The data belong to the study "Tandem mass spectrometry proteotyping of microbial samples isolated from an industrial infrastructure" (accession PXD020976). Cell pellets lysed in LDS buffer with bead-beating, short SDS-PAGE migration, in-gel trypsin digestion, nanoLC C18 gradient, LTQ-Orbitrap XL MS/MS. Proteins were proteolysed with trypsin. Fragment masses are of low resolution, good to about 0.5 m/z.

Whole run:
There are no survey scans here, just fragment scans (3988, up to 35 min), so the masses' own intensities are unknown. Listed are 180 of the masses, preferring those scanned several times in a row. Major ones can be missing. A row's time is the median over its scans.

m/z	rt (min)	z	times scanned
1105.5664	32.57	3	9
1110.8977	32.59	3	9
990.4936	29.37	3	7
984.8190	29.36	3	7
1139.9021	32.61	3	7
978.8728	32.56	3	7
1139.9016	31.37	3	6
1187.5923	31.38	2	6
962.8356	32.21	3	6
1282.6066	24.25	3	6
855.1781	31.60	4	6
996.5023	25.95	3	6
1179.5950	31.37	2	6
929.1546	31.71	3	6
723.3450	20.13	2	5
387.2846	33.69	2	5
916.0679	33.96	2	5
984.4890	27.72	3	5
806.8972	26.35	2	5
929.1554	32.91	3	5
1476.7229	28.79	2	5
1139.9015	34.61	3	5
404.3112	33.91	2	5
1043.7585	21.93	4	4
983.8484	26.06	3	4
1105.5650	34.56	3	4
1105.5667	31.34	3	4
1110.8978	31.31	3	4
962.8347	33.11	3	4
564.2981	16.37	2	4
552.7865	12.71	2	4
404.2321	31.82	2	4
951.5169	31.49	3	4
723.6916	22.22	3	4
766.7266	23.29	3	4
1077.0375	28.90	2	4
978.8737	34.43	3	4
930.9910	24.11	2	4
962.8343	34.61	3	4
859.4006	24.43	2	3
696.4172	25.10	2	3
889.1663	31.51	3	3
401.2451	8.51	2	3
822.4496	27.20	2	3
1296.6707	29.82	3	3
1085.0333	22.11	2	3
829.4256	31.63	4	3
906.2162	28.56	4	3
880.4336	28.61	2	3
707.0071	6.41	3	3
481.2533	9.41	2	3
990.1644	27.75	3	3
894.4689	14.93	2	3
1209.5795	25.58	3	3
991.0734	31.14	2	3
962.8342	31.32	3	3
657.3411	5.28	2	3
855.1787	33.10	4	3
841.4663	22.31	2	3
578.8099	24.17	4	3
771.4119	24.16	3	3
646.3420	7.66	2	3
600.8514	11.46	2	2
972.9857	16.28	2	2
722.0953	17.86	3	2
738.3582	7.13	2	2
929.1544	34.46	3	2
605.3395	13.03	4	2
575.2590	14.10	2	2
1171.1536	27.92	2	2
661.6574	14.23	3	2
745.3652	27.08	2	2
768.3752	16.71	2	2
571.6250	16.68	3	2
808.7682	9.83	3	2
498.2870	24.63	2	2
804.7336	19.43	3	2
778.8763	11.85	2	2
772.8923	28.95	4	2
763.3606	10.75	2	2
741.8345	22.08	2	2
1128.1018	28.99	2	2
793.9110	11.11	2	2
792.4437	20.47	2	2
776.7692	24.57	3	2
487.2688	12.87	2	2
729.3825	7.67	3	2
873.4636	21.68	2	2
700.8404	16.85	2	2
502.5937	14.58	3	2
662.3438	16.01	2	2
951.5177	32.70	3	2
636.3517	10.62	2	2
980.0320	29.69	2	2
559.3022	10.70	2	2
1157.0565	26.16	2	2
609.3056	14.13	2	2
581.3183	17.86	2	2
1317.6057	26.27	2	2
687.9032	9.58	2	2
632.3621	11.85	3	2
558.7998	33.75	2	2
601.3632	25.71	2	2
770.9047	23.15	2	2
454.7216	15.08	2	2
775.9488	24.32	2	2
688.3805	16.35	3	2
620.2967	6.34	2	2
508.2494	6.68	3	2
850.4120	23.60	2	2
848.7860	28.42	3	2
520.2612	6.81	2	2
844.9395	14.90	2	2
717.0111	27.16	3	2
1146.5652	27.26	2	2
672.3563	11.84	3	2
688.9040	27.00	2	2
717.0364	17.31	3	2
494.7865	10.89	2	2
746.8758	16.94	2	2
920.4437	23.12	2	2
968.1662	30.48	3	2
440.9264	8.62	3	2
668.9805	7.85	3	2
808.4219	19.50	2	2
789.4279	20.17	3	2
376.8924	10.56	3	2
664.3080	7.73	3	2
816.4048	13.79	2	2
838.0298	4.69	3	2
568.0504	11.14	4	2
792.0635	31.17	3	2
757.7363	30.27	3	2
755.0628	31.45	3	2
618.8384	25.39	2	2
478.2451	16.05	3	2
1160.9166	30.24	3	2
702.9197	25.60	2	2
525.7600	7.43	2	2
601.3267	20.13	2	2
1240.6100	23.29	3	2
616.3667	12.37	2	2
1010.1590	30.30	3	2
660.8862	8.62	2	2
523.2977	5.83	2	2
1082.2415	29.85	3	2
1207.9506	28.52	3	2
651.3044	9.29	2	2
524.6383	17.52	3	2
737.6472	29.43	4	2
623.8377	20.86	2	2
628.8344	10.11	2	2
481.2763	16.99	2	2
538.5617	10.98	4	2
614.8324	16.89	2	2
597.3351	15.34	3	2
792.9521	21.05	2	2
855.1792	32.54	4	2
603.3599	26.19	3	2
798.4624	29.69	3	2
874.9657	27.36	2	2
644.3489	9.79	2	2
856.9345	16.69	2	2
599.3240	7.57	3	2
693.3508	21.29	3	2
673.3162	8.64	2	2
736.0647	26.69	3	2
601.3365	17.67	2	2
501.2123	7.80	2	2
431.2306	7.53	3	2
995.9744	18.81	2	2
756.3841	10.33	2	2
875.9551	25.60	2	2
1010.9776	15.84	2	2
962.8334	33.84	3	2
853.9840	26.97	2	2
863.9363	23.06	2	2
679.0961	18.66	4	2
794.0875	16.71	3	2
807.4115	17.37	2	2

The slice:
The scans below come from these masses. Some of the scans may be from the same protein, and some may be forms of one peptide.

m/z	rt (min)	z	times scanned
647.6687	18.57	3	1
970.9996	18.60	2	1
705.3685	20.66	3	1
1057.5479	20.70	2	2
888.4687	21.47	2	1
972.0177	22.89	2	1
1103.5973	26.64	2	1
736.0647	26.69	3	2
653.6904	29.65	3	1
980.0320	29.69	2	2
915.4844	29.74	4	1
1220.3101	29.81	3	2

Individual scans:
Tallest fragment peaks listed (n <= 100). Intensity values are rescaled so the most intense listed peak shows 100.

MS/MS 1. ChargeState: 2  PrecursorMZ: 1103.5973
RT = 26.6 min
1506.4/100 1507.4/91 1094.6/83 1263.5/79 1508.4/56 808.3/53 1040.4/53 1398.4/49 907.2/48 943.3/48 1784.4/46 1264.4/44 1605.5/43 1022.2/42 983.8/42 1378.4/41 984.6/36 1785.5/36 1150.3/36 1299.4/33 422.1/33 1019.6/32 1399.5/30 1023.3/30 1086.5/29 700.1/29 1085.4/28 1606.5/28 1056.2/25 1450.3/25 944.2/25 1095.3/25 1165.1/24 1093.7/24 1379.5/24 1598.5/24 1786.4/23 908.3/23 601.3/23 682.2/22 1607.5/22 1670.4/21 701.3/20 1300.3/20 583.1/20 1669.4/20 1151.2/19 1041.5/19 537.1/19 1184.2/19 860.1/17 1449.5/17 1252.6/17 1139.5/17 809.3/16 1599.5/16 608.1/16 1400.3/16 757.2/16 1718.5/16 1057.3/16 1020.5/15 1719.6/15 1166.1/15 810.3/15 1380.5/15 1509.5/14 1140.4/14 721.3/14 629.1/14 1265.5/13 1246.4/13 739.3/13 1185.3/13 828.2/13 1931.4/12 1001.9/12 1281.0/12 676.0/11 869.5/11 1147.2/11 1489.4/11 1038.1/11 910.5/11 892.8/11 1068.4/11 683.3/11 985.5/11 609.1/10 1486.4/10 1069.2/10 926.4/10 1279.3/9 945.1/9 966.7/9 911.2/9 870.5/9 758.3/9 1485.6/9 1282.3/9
Ion assignments: y4 422.1, y5 537.1, b6-H2O 583.1, b6 601.3, y6 608.1, b7 700.1, y7 721.3, b8 757.2, b8 13C 758.3, y8 808.3, y8 13C 809.3, b9 828.2, y9 907.2, y9 13C 908.3, b10 943.3, b10 13C 944.2, y19++ 983.8, y20++ 1019.6, y10 1022.2, y10 13C 1023.3, b11-H2O 1038.1, b11 1056.2, b11 13C 1057.3, prec-H2O++ 1094.6, y11 1150.3, y11 13C 1151.2, b12 1184.2, b12 13C 1185.3, y12-NH3 1246.4, y12 1263.5, y12 13C 1264.4, b13-NH3 1282.3, b13 1299.4, b13 13C 1300.3, y13 1378.4, y13 13C 1379.5, b14 1398.4, b14 13C 1399.5, y14 1449.5, b15 1485.6, y15-NH3 1489.4, y15 1506.4, y15 13C 1507.4, b16 1598.5, b16 13C 1599.5, y16 1605.5, y16 13C 1606.5, b17 1669.4, b17 13C 1670.4, y17 1718.5, y17 13C 1719.6, b18 1784.4, b18 13C 1785.5
Likeliest peptide: APAFTLVGADLKDVSLADFAGK 0.99
Protein: Thiol peroxidase (tpx, A0A2P4REH0, Ralstonia pickettii)

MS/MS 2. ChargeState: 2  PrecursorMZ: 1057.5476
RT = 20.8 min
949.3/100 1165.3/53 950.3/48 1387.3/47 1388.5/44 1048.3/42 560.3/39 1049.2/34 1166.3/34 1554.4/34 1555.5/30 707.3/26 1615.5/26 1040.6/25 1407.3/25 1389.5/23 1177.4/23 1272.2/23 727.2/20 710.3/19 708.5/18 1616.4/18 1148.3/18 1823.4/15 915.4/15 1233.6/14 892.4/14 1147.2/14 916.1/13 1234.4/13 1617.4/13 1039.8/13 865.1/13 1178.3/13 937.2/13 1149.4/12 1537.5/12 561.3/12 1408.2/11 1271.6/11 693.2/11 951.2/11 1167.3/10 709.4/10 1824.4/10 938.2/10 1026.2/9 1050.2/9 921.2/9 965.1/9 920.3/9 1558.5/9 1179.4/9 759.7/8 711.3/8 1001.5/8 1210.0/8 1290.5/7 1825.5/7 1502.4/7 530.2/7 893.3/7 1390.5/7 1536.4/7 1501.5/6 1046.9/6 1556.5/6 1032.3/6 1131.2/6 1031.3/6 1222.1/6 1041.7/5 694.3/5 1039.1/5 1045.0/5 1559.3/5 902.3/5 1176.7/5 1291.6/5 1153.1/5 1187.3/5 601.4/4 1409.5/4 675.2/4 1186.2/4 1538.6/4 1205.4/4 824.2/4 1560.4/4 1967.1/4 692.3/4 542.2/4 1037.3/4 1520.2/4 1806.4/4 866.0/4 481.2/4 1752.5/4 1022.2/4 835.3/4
Ion assignments: b5-H2O 481.2, y6 560.3, y6 13C 561.3, y7 707.3, b8-NH3 710.3, b8-NH3 13C 711.3, b8 727.2, b9 824.2, y8 835.3, y18++ 865.1, y9 892.4, y9 13C 893.3, y19++ 915.4, b10-NH3 920.3, b10 937.2, b10 13C 938.2, y10 949.3, y10 13C 950.3, y20++ 965.1, y11-NH3 1031.3, b12-H2O 1147.2, b12-NH3 1148.3, b12-NH3 13C 1149.4, b12 1165.3, b12 13C 1166.3, y12 1177.4, y12 13C 1178.3, b13-NH3 1205.4, y13 1290.5, y13 13C 1291.6, y14 1387.3, y14 13C 1388.5, b15 1407.3, b15 13C 1408.2, y15 1501.5, y15 13C 1502.4, b16-NH3 1537.5, b16-NH3 13C 1538.6, b16 1554.4, b16 13C 1555.5, y16 1558.5, y16 13C 1559.3, y17 1615.5, y17 13C 1616.4
Likeliest peptide: ANVTLGGNPIEVGGQFPTAGSK 0.99
Protein: Thiol peroxidase (tpx, A0A2P4REH0, Ralstonia pickettii)

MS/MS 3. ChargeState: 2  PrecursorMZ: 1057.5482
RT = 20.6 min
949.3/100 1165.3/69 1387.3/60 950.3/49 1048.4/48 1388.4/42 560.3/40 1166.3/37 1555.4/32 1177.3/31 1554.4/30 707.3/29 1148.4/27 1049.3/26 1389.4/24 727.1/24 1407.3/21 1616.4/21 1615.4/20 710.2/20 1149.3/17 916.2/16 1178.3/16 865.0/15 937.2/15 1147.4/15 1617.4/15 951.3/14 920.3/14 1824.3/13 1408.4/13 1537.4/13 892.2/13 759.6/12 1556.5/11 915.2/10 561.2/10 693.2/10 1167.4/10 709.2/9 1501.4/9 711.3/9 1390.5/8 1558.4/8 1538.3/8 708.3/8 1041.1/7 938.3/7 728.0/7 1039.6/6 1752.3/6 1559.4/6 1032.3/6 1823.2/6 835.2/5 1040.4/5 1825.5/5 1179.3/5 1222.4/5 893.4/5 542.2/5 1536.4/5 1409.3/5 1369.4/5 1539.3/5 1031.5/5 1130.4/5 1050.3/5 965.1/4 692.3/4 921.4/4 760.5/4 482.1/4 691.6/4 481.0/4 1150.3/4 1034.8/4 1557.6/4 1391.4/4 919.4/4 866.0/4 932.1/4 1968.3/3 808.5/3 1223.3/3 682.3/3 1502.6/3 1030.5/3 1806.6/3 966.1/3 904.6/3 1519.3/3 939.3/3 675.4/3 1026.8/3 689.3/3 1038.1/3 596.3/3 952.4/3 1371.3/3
The same precursor as scan 2 and at about the same time. The peaks in common include scan 2's y10, y12, y14, y15, y16, y17, y18++ and y19++.
Ion assignments: b5-H2O 481.0, b5-NH3 482.1, y6 560.3, y6 13C 561.2, y7 707.3, y7 13C 708.3, b8-H2O 709.2, b8-NH3 710.2, b8-NH3 13C 711.3, b8 727.1, b8 13C 728.0, y8 835.2, y18++ 865.0, y9 892.2, y19++ 915.2, b10-H2O 919.4, b10-NH3 920.3, b10-NH3 13C 921.4, y10-NH3 932.1, b10 937.2, b10 13C 938.3, y10 949.3, y10 13C 950.3, b12-H2O 1147.4, b12-NH3 1148.4, b12-NH3 13C 1149.3, b12 1165.3, b12 13C 1166.3, y12 1177.3, y12 13C 1178.3, b13 1222.4, b13 13C 1223.3, y14-H2O 1369.4, y14 1387.3, y14 13C 1388.4, b15 1407.3, b15 13C 1408.4, y15 1501.4, b16-H2O 1536.4, b16-NH3 1537.4, b16-NH3 13C 1538.3, b16 1554.4, b16 13C 1555.4, y16 1558.4, y16 13C 1559.4, y17 1615.4, y17 13C 1616.4, b19-NH3 1806.6
Likeliest peptide: ANVTLGGNPIEVGGQFPTAGSK 0.99
Protein: Thiol peroxidase (tpx, A0A2P4REH0, Ralstonia pickettii)

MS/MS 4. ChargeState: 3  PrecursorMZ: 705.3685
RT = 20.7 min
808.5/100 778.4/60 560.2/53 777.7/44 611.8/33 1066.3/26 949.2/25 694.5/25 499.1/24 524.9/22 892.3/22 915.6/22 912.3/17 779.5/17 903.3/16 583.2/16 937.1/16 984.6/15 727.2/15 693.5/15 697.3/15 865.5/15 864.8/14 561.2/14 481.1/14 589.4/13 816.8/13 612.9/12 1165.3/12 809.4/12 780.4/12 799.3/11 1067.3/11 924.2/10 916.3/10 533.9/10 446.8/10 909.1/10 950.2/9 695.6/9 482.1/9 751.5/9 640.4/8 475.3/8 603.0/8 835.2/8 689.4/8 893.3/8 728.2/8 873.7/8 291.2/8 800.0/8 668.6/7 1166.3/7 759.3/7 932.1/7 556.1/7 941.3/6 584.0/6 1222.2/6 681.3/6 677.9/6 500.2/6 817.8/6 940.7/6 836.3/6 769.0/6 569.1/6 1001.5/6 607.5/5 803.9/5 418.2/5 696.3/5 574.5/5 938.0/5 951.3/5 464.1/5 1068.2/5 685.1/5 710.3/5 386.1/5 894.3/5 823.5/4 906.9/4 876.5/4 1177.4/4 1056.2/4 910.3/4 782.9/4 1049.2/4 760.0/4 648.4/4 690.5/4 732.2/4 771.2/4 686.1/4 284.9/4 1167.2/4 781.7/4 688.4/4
Same neutral mass as scan 3, in a different charge state and at about the same time. The peaks in common include scan 3's b12, y6, y8, y9, y10, y12, y18++ and y19++.
Ion assignments: b3 284.9, b4 386.1, y9++ 446.8, y10++ 475.3, b5-H2O 481.1, b5 499.1, b5 13C 500.2, y11++ or b11-H2O++ 524.9, b11++ 533.9, b6 556.1, y6 560.2, y6 13C 561.2, b12++ 583.2, y12++ 589.4, b13++ 611.8, b14++ 640.4, y14++ 694.5, b8 727.2, b8 13C 728.2, y15++ 751.5, b16++ 777.7, y17++ 808.5, y8 835.2, y18++ 864.8, y9 892.3, y9 13C 893.3, b19-H2O++ 903.3, b19++ 912.3, y19++ 915.6, y10 949.2, y10 13C 950.2, b21++ 984.6, b11 1066.3, b11 13C 1067.3, b12 1165.3, b12 13C 1166.3, y12 1177.4
Likeliest peptide: ANVTLGGNPIEVGGQFPTAGSK 0.99
Protein: Thiol peroxidase (tpx, A0A2P4REH0, Ralstonia pickettii)

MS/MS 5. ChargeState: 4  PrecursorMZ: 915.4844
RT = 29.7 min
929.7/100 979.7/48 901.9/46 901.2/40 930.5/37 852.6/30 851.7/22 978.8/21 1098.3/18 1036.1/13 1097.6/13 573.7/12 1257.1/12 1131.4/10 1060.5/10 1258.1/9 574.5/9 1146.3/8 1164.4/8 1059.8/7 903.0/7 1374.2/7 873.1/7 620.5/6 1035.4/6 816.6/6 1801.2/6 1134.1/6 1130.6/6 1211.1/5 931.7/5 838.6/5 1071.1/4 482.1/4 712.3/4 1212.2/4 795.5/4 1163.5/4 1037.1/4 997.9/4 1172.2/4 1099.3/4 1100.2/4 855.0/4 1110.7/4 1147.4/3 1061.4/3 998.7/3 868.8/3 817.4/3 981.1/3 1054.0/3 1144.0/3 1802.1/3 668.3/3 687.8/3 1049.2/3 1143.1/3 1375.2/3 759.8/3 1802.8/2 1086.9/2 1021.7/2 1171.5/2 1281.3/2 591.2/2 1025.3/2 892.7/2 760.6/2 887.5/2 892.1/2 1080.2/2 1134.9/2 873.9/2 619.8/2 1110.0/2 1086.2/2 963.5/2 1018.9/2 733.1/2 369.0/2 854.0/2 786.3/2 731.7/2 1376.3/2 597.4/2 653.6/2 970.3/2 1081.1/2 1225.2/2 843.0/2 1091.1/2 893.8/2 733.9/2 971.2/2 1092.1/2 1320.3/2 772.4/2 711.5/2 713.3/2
Ion assignments: y11++ 573.7, b6 597.4, b7 668.3, b17++ 901.9, y17++ 929.7, y18++ 978.8, b20++ 1071.1, y30+++ 1097.6, y21++ 1143.1, b23++ 1257.1, y23++ 1281.3
Likeliest peptide: AVVVLDADDTVLYSQLVPEIKDEPNYDAALAALK 0.99
Protein: Thiol peroxidase (tpx, A0A2P4REH0, Ralstonia pickettii)

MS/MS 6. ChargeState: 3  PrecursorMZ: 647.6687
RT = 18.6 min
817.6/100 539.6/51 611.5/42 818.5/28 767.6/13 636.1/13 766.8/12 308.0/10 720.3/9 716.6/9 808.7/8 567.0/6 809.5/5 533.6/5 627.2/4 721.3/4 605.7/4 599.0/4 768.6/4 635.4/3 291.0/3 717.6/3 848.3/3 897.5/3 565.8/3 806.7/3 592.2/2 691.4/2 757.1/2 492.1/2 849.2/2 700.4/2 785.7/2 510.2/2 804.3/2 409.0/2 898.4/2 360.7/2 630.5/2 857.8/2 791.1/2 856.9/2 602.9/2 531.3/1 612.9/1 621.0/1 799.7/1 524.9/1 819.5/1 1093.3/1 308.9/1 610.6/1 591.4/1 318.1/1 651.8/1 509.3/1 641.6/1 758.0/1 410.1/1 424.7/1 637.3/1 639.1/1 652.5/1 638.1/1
Ion assignments: b2 308.0, y15-H2O+++ or y15-NH3+++ 539.6, y10++ 567.0, b11++ 611.5, y13++ or b13++ 716.6, y6 720.3, y6 13C 721.3, y14++ 766.8, y15++ 817.6, y7 848.3, y7 13C 849.2, y16++ 897.5
Likeliest peptide: FC(+57.02)TTEGIANVKPLSTFR 0.99
Protein: Thiol peroxidase (tpx, A0A2P4REH0, Ralstonia pickettii)

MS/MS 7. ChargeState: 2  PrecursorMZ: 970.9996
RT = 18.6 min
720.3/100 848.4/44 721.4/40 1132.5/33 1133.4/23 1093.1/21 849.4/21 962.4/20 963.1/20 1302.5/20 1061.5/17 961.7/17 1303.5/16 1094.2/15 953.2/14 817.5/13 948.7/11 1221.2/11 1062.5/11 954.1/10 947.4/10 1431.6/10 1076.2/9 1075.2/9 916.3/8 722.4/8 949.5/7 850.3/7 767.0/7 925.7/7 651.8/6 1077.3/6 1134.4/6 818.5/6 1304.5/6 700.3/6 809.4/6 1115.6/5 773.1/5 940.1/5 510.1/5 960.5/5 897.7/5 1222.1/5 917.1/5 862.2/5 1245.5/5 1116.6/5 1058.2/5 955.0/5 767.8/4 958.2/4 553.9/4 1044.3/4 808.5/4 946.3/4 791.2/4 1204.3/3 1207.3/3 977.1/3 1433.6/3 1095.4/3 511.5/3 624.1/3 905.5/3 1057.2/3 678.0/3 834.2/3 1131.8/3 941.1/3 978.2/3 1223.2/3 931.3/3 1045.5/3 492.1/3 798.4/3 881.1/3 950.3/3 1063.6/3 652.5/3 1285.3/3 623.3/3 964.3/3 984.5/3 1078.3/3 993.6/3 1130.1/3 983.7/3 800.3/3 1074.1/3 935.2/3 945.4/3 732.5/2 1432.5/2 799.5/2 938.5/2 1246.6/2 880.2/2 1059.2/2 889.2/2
The same neutral mass as scan 6, in a different charge state and at about the same time. The peaks in common include scan 6's y6, y7 and y15++.
Ion assignments: b6-H2O 678.0, y6 720.3, y6 13C 721.4, b7-H2O 791.2, y15++ 817.5, y7 848.4, y7 13C 849.4, b8-H2O 862.2, b8 880.2, y8 947.4, prec-H2O++ 961.7, y9 1061.5, y9 13C 1062.5, b10-H2O 1075.2, b10-NH3 1076.2, b10-NH3 13C 1077.3, b10 1093.1, b10 13C 1094.2, y10 1132.5, y10 13C 1133.4, b11-NH3 1204.3, y12 1302.5, y12 13C 1303.5, y13 or b13 1431.6
Likeliest peptide: FC(+57.02)TTEGIANVKPLSTFR 0.99
Protein: Thiol peroxidase (tpx, A0A2P4REH0, Ralstonia pickettii)

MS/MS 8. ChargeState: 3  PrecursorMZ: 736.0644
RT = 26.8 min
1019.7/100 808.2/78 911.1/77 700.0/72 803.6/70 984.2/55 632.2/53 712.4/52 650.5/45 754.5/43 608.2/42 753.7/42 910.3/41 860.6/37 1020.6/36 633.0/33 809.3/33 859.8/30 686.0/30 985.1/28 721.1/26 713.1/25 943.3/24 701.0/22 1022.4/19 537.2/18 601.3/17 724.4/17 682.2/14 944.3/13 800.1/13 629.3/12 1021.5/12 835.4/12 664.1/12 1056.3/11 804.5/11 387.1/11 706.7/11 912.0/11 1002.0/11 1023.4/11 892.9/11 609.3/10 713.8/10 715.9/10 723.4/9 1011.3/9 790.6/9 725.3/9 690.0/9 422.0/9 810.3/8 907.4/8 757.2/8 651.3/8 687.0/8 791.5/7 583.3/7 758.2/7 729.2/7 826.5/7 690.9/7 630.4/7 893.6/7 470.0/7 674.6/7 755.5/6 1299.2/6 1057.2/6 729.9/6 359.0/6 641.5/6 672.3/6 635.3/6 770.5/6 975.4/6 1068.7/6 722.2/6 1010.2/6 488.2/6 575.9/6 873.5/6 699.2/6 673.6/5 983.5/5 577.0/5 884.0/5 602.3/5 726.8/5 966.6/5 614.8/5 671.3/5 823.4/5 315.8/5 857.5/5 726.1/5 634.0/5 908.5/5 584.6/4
Same neutral mass as scan 1, at another charge and at about the same time. Shared peaks include that scan's y5, y6, y7, y8, y9, y10, y19++ and y20++.
Ion assignments: b4 387.1, y4 422.0, b5-H2O 470.0, b5 488.2, y5 537.2, y11++ 575.9, b6 601.3, b6 13C 602.3, y6 608.2, y6 13C 609.3, y12++ 632.2, b13++ 650.5, b7-H2O 682.2, y13++ 690.0, b14++ or b7 700.0, y21+++ 712.4, y7 721.1, y7 13C 722.2, y15++ 753.7, b8 757.2, b16++ 800.1, y16++ 803.6, y8 808.2, y8 13C 809.3, b17++ 835.4, y17++ 859.8, b18++ 892.9, y9 907.4, y9 13C 908.5, y18++ 910.3, b10 943.3, b10 13C 944.3, y19++ 984.2, b20++ 1002.0, y20++ 1019.7, y10 1022.4, y10 13C 1023.4, b11 1056.3, b11 13C 1057.2
Likeliest peptide: APAFTLVGADLKDVSLADFAGK 0.99
Protein: Thiol peroxidase (tpx, A0A2P4REH0, Ralstonia pickettii)

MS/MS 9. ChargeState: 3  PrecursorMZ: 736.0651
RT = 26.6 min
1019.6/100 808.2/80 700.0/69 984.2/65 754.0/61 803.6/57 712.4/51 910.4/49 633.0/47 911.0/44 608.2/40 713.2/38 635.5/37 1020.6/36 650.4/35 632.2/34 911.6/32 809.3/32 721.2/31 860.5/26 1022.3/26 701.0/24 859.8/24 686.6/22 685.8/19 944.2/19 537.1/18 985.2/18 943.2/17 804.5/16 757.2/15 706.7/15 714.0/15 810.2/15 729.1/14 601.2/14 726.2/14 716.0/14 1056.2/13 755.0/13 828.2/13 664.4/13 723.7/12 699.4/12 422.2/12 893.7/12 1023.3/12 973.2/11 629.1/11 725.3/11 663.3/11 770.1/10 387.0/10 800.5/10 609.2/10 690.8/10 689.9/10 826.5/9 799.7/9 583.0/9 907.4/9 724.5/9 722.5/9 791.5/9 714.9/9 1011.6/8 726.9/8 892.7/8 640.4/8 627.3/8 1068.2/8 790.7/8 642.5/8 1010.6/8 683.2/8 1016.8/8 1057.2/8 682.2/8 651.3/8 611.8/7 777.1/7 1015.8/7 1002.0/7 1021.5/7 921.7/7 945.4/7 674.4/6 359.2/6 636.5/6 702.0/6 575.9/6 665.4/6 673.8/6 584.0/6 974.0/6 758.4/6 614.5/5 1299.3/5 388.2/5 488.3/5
Same precursor as scan 8 and at about the same time. The peaks in common include that scan's y13++, y15++, y16++, y17++, y18++, y19++, y20++ and y21+++.
Ion assignments: b4 387.0, y4 422.2, b5 488.3, y5 537.1, y11++ 575.9, b6 601.2, y6 608.2, y6 13C 609.2, y12++ 632.2, b13++ 650.4, b7-H2O 682.2, y13++ 689.9, b14++ 700.0, y21+++ 712.4, y7 721.2, y14++ 725.3, y15++ 754.0, b8 757.2, b8 13C 758.4, b16++ 799.7, y16++ 803.6, y8 808.2, y8 13C 809.3, b17-H2O++ 826.5, b9 828.2, y17++ 859.8, y9 907.4, y18++ 910.4, b10 943.2, y19++ 984.2, b20++ 1002.0, y20++ 1019.6, y10 1022.3, y10 13C 1023.3, y21++ 1068.2
Likeliest peptide: APAFTLVGADLKDVSLADFAGK 0.99
Protein: Thiol peroxidase (tpx, A0A2P4REH0, Ralstonia pickettii)

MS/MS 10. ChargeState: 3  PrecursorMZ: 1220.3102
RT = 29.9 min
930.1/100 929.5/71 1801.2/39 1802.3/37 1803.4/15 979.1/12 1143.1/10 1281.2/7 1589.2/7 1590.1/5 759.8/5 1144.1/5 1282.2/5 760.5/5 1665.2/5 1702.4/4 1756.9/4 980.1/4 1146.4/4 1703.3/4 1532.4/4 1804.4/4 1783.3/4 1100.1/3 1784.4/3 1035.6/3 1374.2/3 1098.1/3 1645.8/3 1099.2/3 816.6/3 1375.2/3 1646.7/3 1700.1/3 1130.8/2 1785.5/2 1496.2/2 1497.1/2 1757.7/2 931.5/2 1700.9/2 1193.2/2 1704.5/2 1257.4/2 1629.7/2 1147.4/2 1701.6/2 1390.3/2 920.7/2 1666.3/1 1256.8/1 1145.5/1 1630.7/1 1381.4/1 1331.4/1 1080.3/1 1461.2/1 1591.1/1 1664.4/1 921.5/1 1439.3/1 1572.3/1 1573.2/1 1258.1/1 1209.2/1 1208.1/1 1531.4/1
The same neutral mass as scan 5, at another charge and at about the same time. Recurring here: that scan's y17++, y18++ and y21++.
Ion assignments: y17++ 929.5, y18++ 979.1, y21++ 1143.1, b31++ 1665.2
Likeliest peptide: AVVVLDADDTVLYSQLVPEIKDEPNYDAALAALK 0.99
Protein: Thiol peroxidase (tpx, A0A2P4REH0, Ralstonia pickettii)

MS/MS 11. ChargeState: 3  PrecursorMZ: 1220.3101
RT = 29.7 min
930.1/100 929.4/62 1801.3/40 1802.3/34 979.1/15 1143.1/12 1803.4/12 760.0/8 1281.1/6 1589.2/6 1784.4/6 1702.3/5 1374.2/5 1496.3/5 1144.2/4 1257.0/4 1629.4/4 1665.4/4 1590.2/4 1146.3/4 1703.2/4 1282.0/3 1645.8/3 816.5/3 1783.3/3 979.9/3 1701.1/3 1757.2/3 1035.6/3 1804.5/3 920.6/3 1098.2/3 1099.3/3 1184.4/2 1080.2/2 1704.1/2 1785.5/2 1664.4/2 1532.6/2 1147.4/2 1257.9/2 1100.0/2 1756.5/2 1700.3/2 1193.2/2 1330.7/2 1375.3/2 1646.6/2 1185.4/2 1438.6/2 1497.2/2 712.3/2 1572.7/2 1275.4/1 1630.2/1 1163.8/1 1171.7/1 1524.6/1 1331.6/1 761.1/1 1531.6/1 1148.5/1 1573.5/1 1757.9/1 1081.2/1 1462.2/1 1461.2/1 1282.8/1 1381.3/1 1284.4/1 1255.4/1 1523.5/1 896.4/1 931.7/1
Same neutral mass as scan 5, in a different charge state and at about the same time. The peaks in common include that scan's y17++, y18++ and y21++.
Ion assignments: y17++ 929.4, y18++ 979.1, y21++ 1143.1, b33++ 1757.2
Likeliest peptide: AVVVLDADDTVLYSQLVPEIKDEPNYDAALAALK 0.99
Protein: Thiol peroxidase (tpx, A0A2P4REH0, Ralstonia pickettii)

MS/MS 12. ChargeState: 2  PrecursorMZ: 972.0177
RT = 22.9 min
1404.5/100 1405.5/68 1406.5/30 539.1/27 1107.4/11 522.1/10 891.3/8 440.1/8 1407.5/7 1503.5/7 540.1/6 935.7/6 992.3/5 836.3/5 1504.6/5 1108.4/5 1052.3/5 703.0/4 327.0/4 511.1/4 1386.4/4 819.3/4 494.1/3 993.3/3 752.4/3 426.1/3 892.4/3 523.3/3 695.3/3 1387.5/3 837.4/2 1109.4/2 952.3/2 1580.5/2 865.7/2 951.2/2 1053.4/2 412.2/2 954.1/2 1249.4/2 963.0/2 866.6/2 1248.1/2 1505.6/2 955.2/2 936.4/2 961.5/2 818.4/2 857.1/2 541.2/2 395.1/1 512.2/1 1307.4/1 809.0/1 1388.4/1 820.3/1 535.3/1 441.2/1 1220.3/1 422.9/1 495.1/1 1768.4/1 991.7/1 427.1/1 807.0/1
Ion assignments: b3 327.0, a4 412.2, b4 440.1, b4 13C 441.2, a5 511.1, b5-NH3 522.1, b5-NH3 13C 523.3, b5 539.1, b5 13C 540.1, y14++ 752.4, b8-NH3 819.3, b8-NH3 13C 820.3, b8 836.3, b8 13C 837.4, y16++ 865.7, y8 891.3, y8 13C 892.4, b9 951.2, y9 992.3, y9 13C 993.3, b10 1052.3, b10 13C 1053.4, y10 1107.4, y10 13C 1108.4, y13-H2O 1386.4, y13 1404.5, y13 13C 1405.5, y14 1503.5, y14 13C 1504.6, b15 1580.5
Likeliest peptide: VLNIVPSLDTPVC(+57.02)ATSTR 0.99
Protein: Thiol peroxidase (tpx, A0A2P4REH0, Ralstonia pickettii)

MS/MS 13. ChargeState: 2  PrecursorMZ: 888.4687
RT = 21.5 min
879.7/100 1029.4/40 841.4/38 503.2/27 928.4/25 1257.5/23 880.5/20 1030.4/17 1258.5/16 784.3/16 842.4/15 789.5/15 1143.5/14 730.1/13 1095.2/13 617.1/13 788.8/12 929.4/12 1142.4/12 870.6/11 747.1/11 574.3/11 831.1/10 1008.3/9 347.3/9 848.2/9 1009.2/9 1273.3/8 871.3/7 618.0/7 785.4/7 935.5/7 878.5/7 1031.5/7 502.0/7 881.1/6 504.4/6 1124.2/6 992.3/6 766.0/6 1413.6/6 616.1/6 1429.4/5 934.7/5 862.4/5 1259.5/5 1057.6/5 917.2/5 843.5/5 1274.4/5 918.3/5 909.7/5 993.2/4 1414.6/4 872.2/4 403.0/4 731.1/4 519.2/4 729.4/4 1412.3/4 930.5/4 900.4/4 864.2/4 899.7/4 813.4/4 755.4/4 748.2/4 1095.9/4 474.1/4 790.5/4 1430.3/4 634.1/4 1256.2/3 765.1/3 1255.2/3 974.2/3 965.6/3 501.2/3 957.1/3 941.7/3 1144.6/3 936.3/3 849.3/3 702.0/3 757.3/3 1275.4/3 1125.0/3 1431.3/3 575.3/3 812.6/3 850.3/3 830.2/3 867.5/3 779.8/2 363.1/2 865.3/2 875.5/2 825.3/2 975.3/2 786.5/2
Ion assignments: y3 347.3, b3 363.1, b4-NH3 403.0, b5-H2O 501.2, b5-NH3 502.0, y5 503.2, y5 13C 504.4, b5 519.2, y6 574.3, y6 13C 575.3, b6-H2O 616.1, b6-NH3 617.1, b6 634.1, b7-NH3 730.1, b7-NH3 13C 731.1, b7 747.1, b7 13C 748.2, y8 784.3, y8 13C 785.4, y16++ 788.8, b8-NH3 831.1, y9 841.4, y9 13C 842.4, b8 848.2, b8 13C 849.3, prec-H2O++ 879.7, b9-H2O 917.2, y10 928.4, y10 13C 929.4, b10 992.3, b10 13C 993.2, y11 1029.4, y11 13C 1030.4, y12 1142.4, y13 1257.5, y13 13C 1258.5, y15 1413.6, y15 13C 1414.6
Likeliest peptide: QAYGVDITSGPLAGVTAR 0.99
Protein: Thiol peroxidase (tpx, A0A2P4REH0, Ralstonia pickettii)

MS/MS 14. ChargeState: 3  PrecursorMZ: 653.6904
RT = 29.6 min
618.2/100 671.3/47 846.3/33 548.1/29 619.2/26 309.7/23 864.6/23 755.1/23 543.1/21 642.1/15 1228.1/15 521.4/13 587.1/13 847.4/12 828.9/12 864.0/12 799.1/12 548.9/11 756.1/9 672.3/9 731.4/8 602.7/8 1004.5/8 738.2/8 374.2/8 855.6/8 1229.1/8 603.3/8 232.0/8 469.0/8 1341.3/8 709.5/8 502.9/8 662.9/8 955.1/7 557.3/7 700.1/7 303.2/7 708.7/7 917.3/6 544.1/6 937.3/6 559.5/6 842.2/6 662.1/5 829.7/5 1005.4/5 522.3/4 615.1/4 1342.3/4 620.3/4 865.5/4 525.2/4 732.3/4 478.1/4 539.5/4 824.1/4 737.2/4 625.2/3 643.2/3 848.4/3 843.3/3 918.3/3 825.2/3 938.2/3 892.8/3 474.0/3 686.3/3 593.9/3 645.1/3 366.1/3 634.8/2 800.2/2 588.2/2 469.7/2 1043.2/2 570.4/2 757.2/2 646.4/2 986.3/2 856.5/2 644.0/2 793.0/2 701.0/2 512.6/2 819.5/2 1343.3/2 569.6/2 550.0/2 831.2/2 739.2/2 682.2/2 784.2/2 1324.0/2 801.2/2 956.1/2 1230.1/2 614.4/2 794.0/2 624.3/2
Ion assignments: y2 232.0, y3 303.2, y6++ 309.7, y4 374.2, y5 or b10++ 521.4, b5-H2O 525.2, b5 543.1, b5 13C 544.1, b11-H2O++ 548.1, y12++ 602.7, y6 618.2, y6 13C 619.2, b6-NH3 625.2, b6 642.1, b6 13C 643.2, b13++ 671.3, y7 731.4, y7 13C 732.3, b7-NH3 738.2, b7-NH3 13C 739.2, b7 755.1, b7 13C 756.1, b16++ 828.9, y8 846.3, y8 13C 847.4, b17-H2O++ 855.6, b17++ 864.6, y9 917.3, y9 13C 918.3, y10 1004.5, y10 13C 1005.4
Likeliest peptide: LDNTVVLSISADLPFAAGR 0.99
Protein: Thiol peroxidase (tpx, A0A2P4REH0, Ralstonia pickettii)

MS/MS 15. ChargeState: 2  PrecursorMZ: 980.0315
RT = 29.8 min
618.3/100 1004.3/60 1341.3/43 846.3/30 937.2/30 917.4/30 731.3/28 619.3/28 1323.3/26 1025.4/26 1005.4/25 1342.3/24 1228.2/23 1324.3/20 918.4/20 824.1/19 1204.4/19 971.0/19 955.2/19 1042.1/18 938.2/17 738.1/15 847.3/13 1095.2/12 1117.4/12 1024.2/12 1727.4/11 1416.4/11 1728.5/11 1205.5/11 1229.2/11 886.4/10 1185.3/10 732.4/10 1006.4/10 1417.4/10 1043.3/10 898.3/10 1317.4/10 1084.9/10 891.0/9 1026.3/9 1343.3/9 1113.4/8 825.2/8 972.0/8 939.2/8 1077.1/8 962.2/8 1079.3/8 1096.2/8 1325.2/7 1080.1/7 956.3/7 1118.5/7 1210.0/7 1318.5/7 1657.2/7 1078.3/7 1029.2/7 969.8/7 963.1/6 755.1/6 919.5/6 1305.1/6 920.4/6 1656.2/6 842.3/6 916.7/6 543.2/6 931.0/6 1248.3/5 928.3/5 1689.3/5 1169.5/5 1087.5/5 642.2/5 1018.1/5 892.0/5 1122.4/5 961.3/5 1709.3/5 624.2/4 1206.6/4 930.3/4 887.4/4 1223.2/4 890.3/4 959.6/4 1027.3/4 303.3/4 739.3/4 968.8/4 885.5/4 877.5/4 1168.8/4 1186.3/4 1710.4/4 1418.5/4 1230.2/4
Same neutral mass as scan 14, in a different charge state and at about the same time. The peaks in common include scan 14's b5, b6, b7, y6, y7, y8, y9 and y10.
Ion assignments: b5 543.2, y6 618.3, y6 13C 619.3, b6-H2O 624.2, b6 642.2, y7 731.3, y7 13C 732.4, b7-NH3 738.1, b7-NH3 13C 739.3, b7 755.1, b8 842.3, y8 846.3, y8 13C 847.3, y9 917.4, y9 13C 918.4, b9 955.2, b9 13C 956.3, prec-H2O++ 971.0, y10 1004.3, y10 13C 1005.4, b10-NH3 1025.4, b10-NH3 13C 1026.3, b11 1113.4, y11 1117.4, y11 13C 1118.5, y12 1204.4, y12 13C 1205.5, y13 1317.4, y13 13C 1318.5, b13 1341.3, b13 13C 1342.3, y14 1416.4, y14 13C 1417.4
Likeliest peptide: LDNTVVLSISADLPFAAGR 0.99
Protein: Thiol peroxidase (tpx, A0A2P4REH0, Ralstonia pickettii)

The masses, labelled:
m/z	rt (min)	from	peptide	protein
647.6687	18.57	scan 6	FC(+57.02)TTEGIANVKPLSTFR	tpx
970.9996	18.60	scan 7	FC(+57.02)TTEGIANVKPLSTFR	tpx
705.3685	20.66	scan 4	ANVTLGGNPIEVGGQFPTAGSK	tpx
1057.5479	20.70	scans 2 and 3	ANVTLGGNPIEVGGQFPTAGSK	tpx
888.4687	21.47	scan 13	QAYGVDITSGPLAGVTAR	tpx
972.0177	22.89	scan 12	VLNIVPSLDTPVC(+57.02)ATSTR	tpx
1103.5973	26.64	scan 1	APAFTLVGADLKDVSLADFAGK	tpx
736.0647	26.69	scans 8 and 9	APAFTLVGADLKDVSLADFAGK	tpx
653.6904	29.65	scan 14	LDNTVVLSISADLPFAAGR	tpx
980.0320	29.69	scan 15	LDNTVVLSISADLPFAAGR	tpx
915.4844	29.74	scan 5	AVVVLDADDTVLYSQLVPEIKDEPNYDAALAALK	tpx
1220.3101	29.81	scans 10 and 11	AVVVLDADDTVLYSQLVPEIKDEPNYDAALAALK	tpx

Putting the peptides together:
- Scans 1, 2, 3, 4, 5, 6, 7, 8, 9, 10, 11, 12, 13, 14 and 15: 7 peptides of Thiol peroxidase (tpx, A0A2P4REH0, Ralstonia pickettii). These scans cover residues 2-45, 48-65, 74-109 and 115-166 of its 166 residues.